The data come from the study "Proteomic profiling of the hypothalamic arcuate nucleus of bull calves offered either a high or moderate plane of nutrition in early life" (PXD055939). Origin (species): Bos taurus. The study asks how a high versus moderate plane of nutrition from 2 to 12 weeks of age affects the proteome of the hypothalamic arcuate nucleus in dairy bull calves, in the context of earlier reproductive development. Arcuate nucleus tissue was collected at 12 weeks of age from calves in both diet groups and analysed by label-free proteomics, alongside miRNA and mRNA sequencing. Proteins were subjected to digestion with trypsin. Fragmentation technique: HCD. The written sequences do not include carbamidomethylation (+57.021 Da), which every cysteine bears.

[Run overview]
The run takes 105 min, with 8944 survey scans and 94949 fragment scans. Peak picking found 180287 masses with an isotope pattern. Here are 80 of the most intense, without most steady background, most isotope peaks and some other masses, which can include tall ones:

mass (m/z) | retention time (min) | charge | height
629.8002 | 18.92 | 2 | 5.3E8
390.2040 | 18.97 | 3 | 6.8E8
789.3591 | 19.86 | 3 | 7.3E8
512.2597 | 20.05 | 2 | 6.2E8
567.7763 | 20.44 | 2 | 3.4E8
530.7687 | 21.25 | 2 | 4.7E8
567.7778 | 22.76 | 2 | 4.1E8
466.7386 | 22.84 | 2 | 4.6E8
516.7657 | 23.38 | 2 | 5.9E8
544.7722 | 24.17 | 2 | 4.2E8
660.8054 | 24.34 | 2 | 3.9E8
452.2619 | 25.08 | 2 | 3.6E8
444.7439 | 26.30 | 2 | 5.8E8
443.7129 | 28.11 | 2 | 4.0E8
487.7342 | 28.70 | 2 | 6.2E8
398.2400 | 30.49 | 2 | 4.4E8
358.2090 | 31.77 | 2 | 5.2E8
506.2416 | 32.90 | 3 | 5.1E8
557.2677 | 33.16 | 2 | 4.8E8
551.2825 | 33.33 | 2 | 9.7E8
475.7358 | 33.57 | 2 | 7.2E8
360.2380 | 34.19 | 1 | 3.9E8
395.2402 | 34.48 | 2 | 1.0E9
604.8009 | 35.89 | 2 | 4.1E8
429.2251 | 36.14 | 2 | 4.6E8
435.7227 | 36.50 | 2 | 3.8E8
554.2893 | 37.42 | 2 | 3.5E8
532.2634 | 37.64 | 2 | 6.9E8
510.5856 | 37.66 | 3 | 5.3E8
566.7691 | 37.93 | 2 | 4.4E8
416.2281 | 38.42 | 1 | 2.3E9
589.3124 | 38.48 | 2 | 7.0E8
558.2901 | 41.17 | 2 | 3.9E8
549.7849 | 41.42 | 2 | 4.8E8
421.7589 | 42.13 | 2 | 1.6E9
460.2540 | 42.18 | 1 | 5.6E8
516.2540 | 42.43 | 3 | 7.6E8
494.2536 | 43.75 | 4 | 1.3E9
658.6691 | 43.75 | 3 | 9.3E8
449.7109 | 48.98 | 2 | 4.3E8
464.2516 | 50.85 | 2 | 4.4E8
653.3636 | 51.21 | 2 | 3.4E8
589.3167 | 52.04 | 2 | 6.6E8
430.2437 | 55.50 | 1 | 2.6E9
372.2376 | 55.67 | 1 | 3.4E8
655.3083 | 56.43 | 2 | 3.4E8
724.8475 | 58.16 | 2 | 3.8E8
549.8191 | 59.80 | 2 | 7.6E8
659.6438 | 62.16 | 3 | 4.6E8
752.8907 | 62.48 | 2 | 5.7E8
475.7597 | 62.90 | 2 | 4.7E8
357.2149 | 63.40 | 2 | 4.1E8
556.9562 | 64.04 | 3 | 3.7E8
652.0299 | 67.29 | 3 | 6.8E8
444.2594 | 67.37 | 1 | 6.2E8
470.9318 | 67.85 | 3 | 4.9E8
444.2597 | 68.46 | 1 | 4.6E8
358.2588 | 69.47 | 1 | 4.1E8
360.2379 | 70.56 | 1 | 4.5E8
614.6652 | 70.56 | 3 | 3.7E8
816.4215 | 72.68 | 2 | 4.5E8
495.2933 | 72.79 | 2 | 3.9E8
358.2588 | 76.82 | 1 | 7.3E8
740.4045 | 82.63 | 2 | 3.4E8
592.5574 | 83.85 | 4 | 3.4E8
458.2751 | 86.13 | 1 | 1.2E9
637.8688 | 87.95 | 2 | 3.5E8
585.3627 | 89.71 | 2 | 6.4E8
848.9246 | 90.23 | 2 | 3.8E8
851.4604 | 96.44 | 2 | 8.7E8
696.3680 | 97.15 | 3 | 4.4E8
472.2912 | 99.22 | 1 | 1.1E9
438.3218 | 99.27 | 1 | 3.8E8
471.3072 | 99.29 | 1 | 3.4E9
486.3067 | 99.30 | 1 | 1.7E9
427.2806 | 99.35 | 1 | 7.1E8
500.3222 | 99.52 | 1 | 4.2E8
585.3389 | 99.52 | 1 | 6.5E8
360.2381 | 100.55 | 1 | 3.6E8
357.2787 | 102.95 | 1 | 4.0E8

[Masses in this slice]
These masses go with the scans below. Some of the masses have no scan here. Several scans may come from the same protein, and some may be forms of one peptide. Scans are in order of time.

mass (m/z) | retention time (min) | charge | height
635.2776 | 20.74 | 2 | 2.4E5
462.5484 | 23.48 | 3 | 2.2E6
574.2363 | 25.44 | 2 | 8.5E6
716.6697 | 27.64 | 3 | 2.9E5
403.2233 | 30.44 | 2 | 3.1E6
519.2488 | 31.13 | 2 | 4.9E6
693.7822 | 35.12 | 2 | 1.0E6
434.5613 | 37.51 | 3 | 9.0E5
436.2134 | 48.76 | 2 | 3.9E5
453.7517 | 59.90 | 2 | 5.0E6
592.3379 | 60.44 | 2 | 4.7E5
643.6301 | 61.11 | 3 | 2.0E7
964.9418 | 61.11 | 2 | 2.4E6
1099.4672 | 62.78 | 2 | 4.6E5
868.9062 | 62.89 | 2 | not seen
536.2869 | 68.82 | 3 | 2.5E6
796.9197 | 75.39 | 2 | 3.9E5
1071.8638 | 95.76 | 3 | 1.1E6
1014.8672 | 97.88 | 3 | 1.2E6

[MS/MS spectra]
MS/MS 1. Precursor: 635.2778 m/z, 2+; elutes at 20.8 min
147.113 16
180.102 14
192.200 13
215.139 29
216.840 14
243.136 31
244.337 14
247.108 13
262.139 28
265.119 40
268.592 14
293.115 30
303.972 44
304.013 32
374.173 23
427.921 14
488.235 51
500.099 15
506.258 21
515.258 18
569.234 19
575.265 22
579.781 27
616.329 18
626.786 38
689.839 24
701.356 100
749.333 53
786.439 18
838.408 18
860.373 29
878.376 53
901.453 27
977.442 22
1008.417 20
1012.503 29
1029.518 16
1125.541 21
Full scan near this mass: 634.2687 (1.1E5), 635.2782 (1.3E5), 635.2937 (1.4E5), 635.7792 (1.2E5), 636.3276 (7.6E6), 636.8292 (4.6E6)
Annotated peaks:
878.376: y8
749.333: y7
265.119: a2
293.115: b2
860.373: y8-H2O
262.139: y2
374.173: b3-H2O
575.265: y5
977.442: y9
1008.417: b9
147.113: y1
Candidate sequences:
1. EYVESSPSEDK - 98%
Protein: Vacuolar protein sorting 13 homolog A (VPS13A, F1MM35)

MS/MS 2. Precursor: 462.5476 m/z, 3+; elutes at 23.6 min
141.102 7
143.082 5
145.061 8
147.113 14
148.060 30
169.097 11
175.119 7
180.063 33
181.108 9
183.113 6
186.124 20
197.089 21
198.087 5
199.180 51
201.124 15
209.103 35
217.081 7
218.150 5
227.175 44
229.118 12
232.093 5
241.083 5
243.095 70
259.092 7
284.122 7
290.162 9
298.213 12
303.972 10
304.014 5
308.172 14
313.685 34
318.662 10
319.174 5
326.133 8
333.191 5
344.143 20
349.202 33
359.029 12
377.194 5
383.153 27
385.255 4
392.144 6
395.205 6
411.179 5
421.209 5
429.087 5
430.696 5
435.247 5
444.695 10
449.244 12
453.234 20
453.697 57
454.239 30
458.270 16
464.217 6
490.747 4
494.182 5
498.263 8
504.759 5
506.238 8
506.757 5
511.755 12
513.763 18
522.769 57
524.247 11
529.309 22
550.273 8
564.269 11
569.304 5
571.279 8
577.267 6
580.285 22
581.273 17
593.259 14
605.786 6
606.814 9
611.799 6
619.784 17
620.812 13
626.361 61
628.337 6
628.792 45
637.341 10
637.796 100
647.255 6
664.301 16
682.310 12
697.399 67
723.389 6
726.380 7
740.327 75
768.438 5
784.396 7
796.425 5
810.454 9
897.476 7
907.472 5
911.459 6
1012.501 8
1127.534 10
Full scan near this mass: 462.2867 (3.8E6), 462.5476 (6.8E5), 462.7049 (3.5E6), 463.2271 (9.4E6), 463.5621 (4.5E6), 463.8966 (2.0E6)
Annotated peaks:
628.792: y11++
619.784: y11-H2O++
147.113: y1
511.755: y9-H2O++
564.269: y10++
1127.534: y10
259.092: b2
241.083: b2-H2O
Candidate sequences:
1. EESGENVAM(+15.99)IYK - 35%
2. SGSMDPSGAHPSVR with an M+1 precursor - 25%
3. none of these - 40%
Protein: F-box only protein 7 (FBXO7, Q2T9S7), if the peptide is right

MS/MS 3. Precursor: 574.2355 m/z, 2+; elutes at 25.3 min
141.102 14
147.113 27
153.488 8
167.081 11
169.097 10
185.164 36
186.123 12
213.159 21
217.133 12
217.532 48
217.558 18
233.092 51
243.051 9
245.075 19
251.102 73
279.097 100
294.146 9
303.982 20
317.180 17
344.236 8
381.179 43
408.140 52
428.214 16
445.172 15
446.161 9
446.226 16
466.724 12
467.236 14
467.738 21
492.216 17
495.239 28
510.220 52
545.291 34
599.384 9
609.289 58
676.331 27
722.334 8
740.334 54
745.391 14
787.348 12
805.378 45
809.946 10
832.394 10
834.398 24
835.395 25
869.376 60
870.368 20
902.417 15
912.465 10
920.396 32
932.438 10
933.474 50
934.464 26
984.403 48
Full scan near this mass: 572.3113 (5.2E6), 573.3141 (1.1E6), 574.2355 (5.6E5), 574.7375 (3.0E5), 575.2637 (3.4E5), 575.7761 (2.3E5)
Annotated peaks:
279.097: b2
251.102: a2
869.376: y7
609.289: y5
740.334: y6
408.140: b3
510.220: y4
984.403: y8
805.378: y7-CH4SO
381.179: y3
545.291: y5-CH4SO
920.396: y8-CH4SO
676.331: y6-CH4SO
147.113: y1
245.075: internal DE
492.216: y4-H2O
317.180: y3-CH4SO
446.226: y4-CH4SO
294.146: y2
Candidate sequences:
1. YDEMVESM(+15.99)K - 99%
Protein: 14-3-3 protein epsilon (YWHAE, P62261)

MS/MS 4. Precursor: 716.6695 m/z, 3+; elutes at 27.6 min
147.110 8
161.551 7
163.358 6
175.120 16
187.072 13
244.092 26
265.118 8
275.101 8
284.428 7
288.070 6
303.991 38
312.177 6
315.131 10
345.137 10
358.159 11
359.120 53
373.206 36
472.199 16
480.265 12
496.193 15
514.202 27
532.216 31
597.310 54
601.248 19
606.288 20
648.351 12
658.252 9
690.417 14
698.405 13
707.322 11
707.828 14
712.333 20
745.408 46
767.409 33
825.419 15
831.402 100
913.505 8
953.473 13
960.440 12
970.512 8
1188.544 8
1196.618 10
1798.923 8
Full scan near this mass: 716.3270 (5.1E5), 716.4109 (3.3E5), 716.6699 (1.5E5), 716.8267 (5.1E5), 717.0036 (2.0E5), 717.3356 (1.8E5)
Annotated peaks:
745.408: y7
373.206: y7++
175.120: y1
648.351: y6
480.265: y4
345.137: b4-H2O
1196.618: y12
970.512: y10
913.505: y9
Candidate sequences:
1. SSTSSSAGTDAPEGPAPPAPHAR - 90%
Protein: Neuron navigator 1 (NAV1, A0AAA9TZB0)
Another precursor seems to contribute: DQDLEPGAPSM(+15.99)GAK/2 at m/z 716.33, with y1 147.110, b2 244.092, b3 359.120, b4 472.199, b5 601.248, y6 606.288, y9 831.402, y10 960.440, y12 1188.544

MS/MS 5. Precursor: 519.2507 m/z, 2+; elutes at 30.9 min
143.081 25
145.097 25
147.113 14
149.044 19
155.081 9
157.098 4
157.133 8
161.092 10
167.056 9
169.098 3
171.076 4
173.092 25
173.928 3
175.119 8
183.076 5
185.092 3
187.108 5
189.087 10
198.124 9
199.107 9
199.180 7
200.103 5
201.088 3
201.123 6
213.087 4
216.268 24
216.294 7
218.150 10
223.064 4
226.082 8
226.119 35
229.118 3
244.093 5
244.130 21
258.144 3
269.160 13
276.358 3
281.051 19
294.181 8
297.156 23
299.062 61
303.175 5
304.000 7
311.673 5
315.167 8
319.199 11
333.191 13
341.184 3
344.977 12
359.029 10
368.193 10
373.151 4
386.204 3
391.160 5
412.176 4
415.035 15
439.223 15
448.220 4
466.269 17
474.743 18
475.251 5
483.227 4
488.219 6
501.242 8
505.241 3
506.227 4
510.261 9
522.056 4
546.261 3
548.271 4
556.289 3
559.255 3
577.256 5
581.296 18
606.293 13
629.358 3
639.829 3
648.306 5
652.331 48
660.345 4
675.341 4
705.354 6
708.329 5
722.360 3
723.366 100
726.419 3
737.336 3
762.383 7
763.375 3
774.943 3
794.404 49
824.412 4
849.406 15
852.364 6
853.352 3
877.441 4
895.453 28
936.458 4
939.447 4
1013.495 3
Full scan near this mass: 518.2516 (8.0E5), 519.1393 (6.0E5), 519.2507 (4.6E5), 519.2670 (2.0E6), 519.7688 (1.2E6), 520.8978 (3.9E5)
Annotated peaks:
849.406: y8
147.113: y1
333.191: y2
606.293: y5
161.092: a2
189.087: b2
762.383: y7
488.219: y4-NH3
705.354: y6
936.458: y9
448.220: y3
171.076: b2-H2O
505.241: y4
Candidate sequences:
1. TSSGVTGDWK - 90%
Protein: NADH-ubiquinone oxidoreductase 75 kDa subunit, mitochondrial (NDUFS1, P15690)
Another precursor seems to contribute: AATAAADFTAK/2 at m/z 519.27, with b2 143.081, y2 218.150, b3 244.130, b4 315.167, y3 319.199, b5 386.204, y4 466.269, y5 581.296, y6 652.331, y7 723.366, y8 794.404, y9 895.453

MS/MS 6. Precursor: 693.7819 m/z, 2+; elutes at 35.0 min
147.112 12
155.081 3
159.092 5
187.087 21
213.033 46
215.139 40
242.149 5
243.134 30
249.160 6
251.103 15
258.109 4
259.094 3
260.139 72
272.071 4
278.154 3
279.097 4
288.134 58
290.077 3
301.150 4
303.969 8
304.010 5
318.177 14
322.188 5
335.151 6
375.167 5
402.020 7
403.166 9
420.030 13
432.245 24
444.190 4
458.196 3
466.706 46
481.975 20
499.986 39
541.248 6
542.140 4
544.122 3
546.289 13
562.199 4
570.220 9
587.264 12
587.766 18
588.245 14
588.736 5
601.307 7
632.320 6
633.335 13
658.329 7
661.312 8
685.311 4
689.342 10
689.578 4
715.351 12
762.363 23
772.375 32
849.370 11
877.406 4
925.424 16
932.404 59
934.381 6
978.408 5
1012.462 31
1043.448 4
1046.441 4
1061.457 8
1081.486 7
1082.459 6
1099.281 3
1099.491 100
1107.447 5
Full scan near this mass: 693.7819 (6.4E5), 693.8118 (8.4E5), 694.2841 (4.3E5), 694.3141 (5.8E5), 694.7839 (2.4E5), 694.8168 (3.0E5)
Annotated peaks:
251.103: a2
849.370: y7
689.342: y6
335.151: y2
632.320: y5
1107.447: y9
978.408: y8
279.097: b2
Candidate sequences:
1. DYEECGPSICR with an M+1 precursor - 55%
2. none of these - 45%
Protein: Actin related protein 3B (ACTR3B, F1N6J8), if the peptide is right

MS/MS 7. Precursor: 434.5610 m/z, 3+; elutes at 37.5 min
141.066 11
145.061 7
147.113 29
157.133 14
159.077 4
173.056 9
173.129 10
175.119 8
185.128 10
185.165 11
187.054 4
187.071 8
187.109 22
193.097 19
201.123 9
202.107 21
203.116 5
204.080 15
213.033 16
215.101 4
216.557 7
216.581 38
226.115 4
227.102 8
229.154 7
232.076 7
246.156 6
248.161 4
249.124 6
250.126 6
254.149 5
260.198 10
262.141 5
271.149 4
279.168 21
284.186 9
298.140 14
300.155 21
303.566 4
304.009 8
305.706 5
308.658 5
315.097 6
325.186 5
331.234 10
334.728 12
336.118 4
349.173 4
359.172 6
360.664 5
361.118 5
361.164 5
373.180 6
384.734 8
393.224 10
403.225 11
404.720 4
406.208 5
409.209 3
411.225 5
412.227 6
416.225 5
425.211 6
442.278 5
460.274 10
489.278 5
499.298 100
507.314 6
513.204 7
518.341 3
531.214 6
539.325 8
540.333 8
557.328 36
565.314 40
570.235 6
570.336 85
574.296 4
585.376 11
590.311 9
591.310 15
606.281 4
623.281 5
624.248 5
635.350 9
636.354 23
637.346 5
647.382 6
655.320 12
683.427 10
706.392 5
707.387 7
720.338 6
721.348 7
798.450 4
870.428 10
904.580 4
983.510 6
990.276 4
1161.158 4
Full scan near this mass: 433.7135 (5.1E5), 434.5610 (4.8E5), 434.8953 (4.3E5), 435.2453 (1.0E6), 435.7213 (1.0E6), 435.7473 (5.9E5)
Annotated peaks:
565.314: y10++
557.328: y5
147.113: y1
279.168: y5++
260.198: y2
331.234: y3
460.274: y4
173.056: b2
539.325: y5-H2O
513.204: b5-H2O
145.061: a2
531.214: b5
373.180: b7++
Candidate sequences:
1. GDSDRLTPEALK - 99%
Protein: Arpin (ARPIN, Q17QU3)

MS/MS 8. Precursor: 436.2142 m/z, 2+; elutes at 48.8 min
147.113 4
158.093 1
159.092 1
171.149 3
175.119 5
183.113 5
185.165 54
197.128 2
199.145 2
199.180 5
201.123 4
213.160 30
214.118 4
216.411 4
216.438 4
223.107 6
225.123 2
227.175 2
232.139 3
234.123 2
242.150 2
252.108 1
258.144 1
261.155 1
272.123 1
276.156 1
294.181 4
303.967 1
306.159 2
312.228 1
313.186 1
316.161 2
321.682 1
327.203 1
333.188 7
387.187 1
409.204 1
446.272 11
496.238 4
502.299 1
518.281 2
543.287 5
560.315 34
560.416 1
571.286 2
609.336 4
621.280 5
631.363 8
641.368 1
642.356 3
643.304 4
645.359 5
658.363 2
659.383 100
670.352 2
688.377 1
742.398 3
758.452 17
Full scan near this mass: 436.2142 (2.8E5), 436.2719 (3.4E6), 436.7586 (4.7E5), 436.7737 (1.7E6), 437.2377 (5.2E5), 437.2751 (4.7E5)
Annotated peaks:
496.238: y4
294.181: y2
147.113: y1
201.123: a2
643.304: y5
409.204: y3
Candidate sequences:
1. EVFSDFK - 90%
Protein: Ubiquitin conjugation factor E4 (UBE4B, A6QNS2)

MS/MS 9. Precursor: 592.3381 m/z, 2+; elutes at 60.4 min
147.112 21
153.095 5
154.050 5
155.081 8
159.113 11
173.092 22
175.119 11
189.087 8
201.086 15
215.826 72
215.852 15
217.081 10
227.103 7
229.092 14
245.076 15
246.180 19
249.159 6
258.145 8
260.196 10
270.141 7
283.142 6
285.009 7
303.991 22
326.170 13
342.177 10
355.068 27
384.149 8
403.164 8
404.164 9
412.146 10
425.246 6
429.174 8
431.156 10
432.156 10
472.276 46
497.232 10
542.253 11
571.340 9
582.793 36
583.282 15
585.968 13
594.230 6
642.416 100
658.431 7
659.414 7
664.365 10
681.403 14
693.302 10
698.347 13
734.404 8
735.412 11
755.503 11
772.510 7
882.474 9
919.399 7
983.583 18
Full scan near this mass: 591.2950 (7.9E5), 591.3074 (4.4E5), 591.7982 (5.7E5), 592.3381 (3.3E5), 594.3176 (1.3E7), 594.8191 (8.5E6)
Annotated peaks:
642.416: y6
173.092: a2
147.112: y1
983.583: y9
201.086: b2
755.503: y7
542.253: b5
412.146: b4-NH3
342.177: internal NNL
260.196: y2
429.174: b4
Candidate sequences:
1. AENNLPATILK - 99%
Protein: Vacuolar protein sorting 13 homolog A (VPS13A, F1MM35)

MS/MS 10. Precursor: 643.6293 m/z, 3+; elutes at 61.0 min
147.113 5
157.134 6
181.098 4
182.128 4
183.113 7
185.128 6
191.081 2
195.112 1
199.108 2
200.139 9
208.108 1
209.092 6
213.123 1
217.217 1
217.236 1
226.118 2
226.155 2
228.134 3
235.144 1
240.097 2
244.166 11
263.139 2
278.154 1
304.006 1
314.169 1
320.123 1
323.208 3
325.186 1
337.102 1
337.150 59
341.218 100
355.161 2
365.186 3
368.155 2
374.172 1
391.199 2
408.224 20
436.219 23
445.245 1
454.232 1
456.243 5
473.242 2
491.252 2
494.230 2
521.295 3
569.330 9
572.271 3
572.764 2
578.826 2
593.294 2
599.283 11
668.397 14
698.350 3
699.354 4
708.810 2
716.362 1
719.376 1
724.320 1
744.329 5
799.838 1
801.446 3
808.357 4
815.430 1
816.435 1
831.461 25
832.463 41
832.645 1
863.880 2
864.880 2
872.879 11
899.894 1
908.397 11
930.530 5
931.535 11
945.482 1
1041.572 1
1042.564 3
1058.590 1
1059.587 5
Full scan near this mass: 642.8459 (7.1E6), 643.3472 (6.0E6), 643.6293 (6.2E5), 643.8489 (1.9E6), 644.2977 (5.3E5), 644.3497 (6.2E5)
Annotated peaks:
908.397: y15++
872.879: y14++
157.134: a2
185.128: b2
147.113: y1
744.329: y12++
808.357: y13++
365.186: y3
494.230: y4
391.199: b7-NH3++
863.880: y14-H2O++
593.294: y5
708.810: y11++
799.838: y13-NH3++
314.169: b3
278.154: y2
Candidate sequences:
1. LAEQAERYDEMVESMK - 90%
Protein: 14-3-3 protein epsilon (YWHAE, P62261)
Another precursor seems to contribute: EPQVYVLDPPK/2 at m/z 642.85, with y2 244.166, y3 341.218, b3 355.161, b4 454.232, y4 456.243, y5 569.330, y6 668.397, b6 716.362, y7 831.461, y8 930.530, y9 1058.590

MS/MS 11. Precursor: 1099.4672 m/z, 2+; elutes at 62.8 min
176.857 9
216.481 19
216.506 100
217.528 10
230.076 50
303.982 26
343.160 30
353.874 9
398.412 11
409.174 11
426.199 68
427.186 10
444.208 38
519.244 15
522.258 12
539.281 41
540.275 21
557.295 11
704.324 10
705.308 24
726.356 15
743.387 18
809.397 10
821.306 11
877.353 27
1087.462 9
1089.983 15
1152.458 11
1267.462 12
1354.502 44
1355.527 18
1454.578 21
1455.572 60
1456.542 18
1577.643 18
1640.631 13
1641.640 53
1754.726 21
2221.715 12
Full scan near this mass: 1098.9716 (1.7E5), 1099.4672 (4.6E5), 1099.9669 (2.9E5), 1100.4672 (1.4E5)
Annotated peaks:
426.199: b4-H2O
1455.572: y13
1641.640: y14
230.076: b2
1354.502: y12
539.281: b5-H2O
444.208: b4
343.160: b3
877.353: y8
705.308: y6
540.275: b5-NH3
1754.726: y15
1577.643: y14-CH4SO
743.387: b6
519.244: y4
726.356: b6-NH3
1267.462: y11
1152.458: y10
557.295: b5
821.306: y14++
427.186: b4-NH3
Candidate sequences:
1. DNLTLWTSDM(+15.99)QGDGEEQN(+0.98)K - 75%
2. DNLTLWTSDM(+15.99)QGDGEEQ(+0.98)NK - 20%
Protein: 14-3-3 protein epsilon (YWHAE, P62261)

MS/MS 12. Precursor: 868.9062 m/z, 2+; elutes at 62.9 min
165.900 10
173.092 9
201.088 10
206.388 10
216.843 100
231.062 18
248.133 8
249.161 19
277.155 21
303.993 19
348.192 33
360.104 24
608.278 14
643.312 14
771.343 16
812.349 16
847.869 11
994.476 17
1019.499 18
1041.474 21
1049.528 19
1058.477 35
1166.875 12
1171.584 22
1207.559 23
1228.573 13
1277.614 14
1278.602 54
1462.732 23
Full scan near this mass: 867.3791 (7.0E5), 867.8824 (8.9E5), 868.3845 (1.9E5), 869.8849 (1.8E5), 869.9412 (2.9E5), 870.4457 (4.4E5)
Annotated peaks:
1058.477: y9
1171.584: y10
1041.474: y9-NH3
771.343: y6
608.278: y5
201.088: b2
173.092: a2
Candidate sequences:
1. EAYTTLSSLYGEM(+15.99)QK - 90%
Protein: Osteoclastosis associated transmembrane protein 1 (OSTM1, Q0VCT5)

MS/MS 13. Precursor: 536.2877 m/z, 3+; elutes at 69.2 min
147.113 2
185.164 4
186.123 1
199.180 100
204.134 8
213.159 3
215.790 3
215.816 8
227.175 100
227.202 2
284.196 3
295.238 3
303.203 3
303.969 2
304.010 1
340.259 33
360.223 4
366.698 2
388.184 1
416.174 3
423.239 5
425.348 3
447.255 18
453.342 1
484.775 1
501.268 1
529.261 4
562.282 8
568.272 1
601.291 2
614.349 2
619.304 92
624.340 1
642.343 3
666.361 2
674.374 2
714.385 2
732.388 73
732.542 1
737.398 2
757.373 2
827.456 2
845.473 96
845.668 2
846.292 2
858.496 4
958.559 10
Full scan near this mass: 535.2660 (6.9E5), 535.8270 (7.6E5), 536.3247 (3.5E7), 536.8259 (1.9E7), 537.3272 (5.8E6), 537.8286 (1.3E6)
Annotated peaks: no ion series assigned
Candidate sequences: no confident match

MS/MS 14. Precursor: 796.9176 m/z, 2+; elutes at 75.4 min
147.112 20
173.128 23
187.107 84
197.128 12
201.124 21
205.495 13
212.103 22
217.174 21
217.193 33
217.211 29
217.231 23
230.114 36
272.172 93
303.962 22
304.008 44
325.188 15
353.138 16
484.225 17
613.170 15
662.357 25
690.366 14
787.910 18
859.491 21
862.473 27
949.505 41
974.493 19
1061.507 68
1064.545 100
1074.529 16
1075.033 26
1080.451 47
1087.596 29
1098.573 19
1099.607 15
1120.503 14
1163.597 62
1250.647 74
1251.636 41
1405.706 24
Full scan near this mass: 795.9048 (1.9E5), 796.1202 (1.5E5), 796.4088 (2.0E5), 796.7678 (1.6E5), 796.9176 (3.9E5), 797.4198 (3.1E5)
Annotated peaks:
1064.545: y9
272.172: y2
187.107: internal SV
1250.647: y11
1163.597: y10
949.505: y8
230.114: b3
862.473: y7
662.357: y5
173.128: internal SL-CO
212.103: b3-H2O
201.124: internal SL
787.910: precursor-H2O++
325.188: b4-H2O
Candidate sequences:
1. AASLSVDSSLYNLPR - 99%
Protein: GRB2-associated-binding protein 1 (GAB1, A6QLU3)

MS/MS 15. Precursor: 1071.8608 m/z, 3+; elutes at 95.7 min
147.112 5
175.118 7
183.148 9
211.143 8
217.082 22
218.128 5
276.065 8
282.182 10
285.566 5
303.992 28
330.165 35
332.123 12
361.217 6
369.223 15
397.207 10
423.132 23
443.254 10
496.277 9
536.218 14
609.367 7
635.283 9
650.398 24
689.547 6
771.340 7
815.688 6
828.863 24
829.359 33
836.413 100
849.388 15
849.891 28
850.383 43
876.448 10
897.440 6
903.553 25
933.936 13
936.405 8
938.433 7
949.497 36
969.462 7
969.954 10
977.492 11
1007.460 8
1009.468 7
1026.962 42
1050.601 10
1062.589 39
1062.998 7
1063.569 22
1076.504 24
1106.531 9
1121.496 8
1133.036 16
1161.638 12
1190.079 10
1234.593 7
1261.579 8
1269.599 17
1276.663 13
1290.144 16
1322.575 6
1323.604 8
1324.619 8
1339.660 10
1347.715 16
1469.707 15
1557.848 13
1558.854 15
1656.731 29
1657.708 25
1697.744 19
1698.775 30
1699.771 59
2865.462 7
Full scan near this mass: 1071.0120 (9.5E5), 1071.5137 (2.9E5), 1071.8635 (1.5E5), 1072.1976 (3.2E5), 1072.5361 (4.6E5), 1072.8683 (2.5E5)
Annotated peaks:
836.413: y8
1026.962: b19++
1062.589: y10
949.497: y9
829.359: b15++ iso1
1656.731: b15
828.863: b15++
1076.504: b20++
423.132: b3
1133.036: b21++
1290.144: y25++
1347.715: y13
1469.707: b28++
1558.854: y15 iso1
536.218: b4
1276.663: y12
933.936: b17++
1557.848: y15
1161.638: y11
282.182: internal API
1339.660: y26++
397.207: internal PIAD
635.283: b5
496.277: internal PIADV
276.065: b2
969.462: b18++
147.112: y1
Candidate sequences:
1. DCFIVYQGHHGDVGAPIADVILPGAAYTEK - 90%
Protein: NADH-ubiquinone oxidoreductase 75 kDa subunit, mitochondrial (NDUFS1, P15690)

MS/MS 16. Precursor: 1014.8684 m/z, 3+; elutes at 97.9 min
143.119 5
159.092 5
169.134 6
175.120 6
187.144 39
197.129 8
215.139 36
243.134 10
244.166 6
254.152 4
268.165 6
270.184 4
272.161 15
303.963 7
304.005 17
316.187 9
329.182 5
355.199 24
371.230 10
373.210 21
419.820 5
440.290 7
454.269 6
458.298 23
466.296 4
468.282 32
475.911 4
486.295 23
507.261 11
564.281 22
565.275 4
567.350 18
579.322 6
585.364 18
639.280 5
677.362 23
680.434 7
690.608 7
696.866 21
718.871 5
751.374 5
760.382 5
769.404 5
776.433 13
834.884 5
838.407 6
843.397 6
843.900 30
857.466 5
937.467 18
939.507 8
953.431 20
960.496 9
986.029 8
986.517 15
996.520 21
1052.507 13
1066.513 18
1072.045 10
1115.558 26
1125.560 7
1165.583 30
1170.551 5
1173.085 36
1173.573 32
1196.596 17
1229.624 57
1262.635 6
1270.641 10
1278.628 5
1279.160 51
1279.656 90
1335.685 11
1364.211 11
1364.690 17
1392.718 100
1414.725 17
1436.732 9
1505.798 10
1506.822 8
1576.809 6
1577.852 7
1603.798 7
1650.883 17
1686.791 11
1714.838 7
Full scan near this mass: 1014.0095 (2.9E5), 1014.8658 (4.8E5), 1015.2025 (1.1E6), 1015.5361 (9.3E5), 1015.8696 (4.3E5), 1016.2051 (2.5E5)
Annotated peaks:
1392.718: y13
1279.656: y25++ iso1
1229.624: y24++
1279.160: y25++
187.144: a2
1173.085: y23++
215.139: b2
468.282: b5-H2O
1115.558: y22++
355.199: b4-H2O
677.362: y6
486.295: b5
458.298: a5
564.281: y5
696.866: y13++
996.520: y9
373.210: b4
567.350: b6-H2O
585.364: b6
1196.596: y11
1650.883: b17
1414.725: y28++
272.161: internal LTG
776.433: y7
1364.211: y27++
1335.685: y26++
507.261: y4
1072.045: y21++
1505.798: y14
371.230: internal TGIV
1270.641: y25-NH3++
316.187: b3
939.507: y8
197.129: b2-H2O
986.029: y19++
1125.560: y10
680.434: b7-H2O
268.165: internal PVA
857.466: y16++
769.404: b16++
1278.628: y12-NH3
760.382: b16-H2O++
254.152: internal LTG-H2O
270.184: internal GIV
Candidate sequences:
1. TLTGIVIDSGDGVTHAIPVAEGYVIGSCIK - 99%
Protein: Actin related protein 3B (ACTR3B, F1N6J8)

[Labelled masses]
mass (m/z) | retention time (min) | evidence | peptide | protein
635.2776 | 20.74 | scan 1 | EYVESSPSEDK | VPS13A
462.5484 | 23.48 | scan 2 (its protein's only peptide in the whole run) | EESGENVAM(+15.99)IYK (only a guess) | FBXO7, if the peptide is right (rests on one peptide)
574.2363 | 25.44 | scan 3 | YDEMVESM(+15.99)K | YWHAE
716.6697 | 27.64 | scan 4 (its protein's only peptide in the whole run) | SSTSSSAGTDAPEGPAPPAPHAR | NAV1 (rests on one peptide)
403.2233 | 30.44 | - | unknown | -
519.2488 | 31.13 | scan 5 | TSSGVTGDWK | NDUFS1
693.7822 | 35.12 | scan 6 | DYEECGPSICR with an M+1 precursor (uncertain) | ACTR3B, if the peptide is right
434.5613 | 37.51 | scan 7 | GDSDRLTPEALK | ARPIN
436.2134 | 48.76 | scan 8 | EVFSDFK | UBE4B
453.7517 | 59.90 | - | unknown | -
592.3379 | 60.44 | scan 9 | AENNLPATILK | VPS13A
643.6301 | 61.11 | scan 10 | LAEQAERYDEMVESMK | YWHAE
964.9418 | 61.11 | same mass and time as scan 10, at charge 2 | LAEQAERYDEMVESMK | YWHAE
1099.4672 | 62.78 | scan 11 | DNLTLWTSDM(+15.99)QGDGEEQN(+0.98)K (site uncertain) | YWHAE
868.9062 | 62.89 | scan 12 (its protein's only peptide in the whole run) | EAYTTLSSLYGEM(+15.99)QK | OSTM1 (rests on one peptide)
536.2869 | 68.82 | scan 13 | unknown | -
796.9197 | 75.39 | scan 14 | AASLSVDSSLYNLPR | GAB1
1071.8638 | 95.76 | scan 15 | DCFIVYQGHHGDVGAPIADVILPGAAYTEK | NDUFS1
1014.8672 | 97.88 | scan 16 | TLTGIVIDSGDGVTHAIPVAEGYVIGSCIK | ACTR3B

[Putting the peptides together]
- Scans 1 and 9: 2 peptides of Vacuolar protein sorting 13 homolog A (VPS13A, F1MM35). These scans cover residues 967-977 and 2581-2591 of its 3173 residues.
- Scans 3, 10 and 11: 3 peptides of 14-3-3 protein epsilon (YWHAE, P62261). These scans cover residues 13-28 and 226-244 of its 255 residues.
- Scans 5 and 15: 2 peptides of NADH-ubiquinone oxidoreductase 75 kDa subunit, mitochondrial (NDUFS1, P15690). These scans cover residues 502-511 and 563-592 of its 727 residues.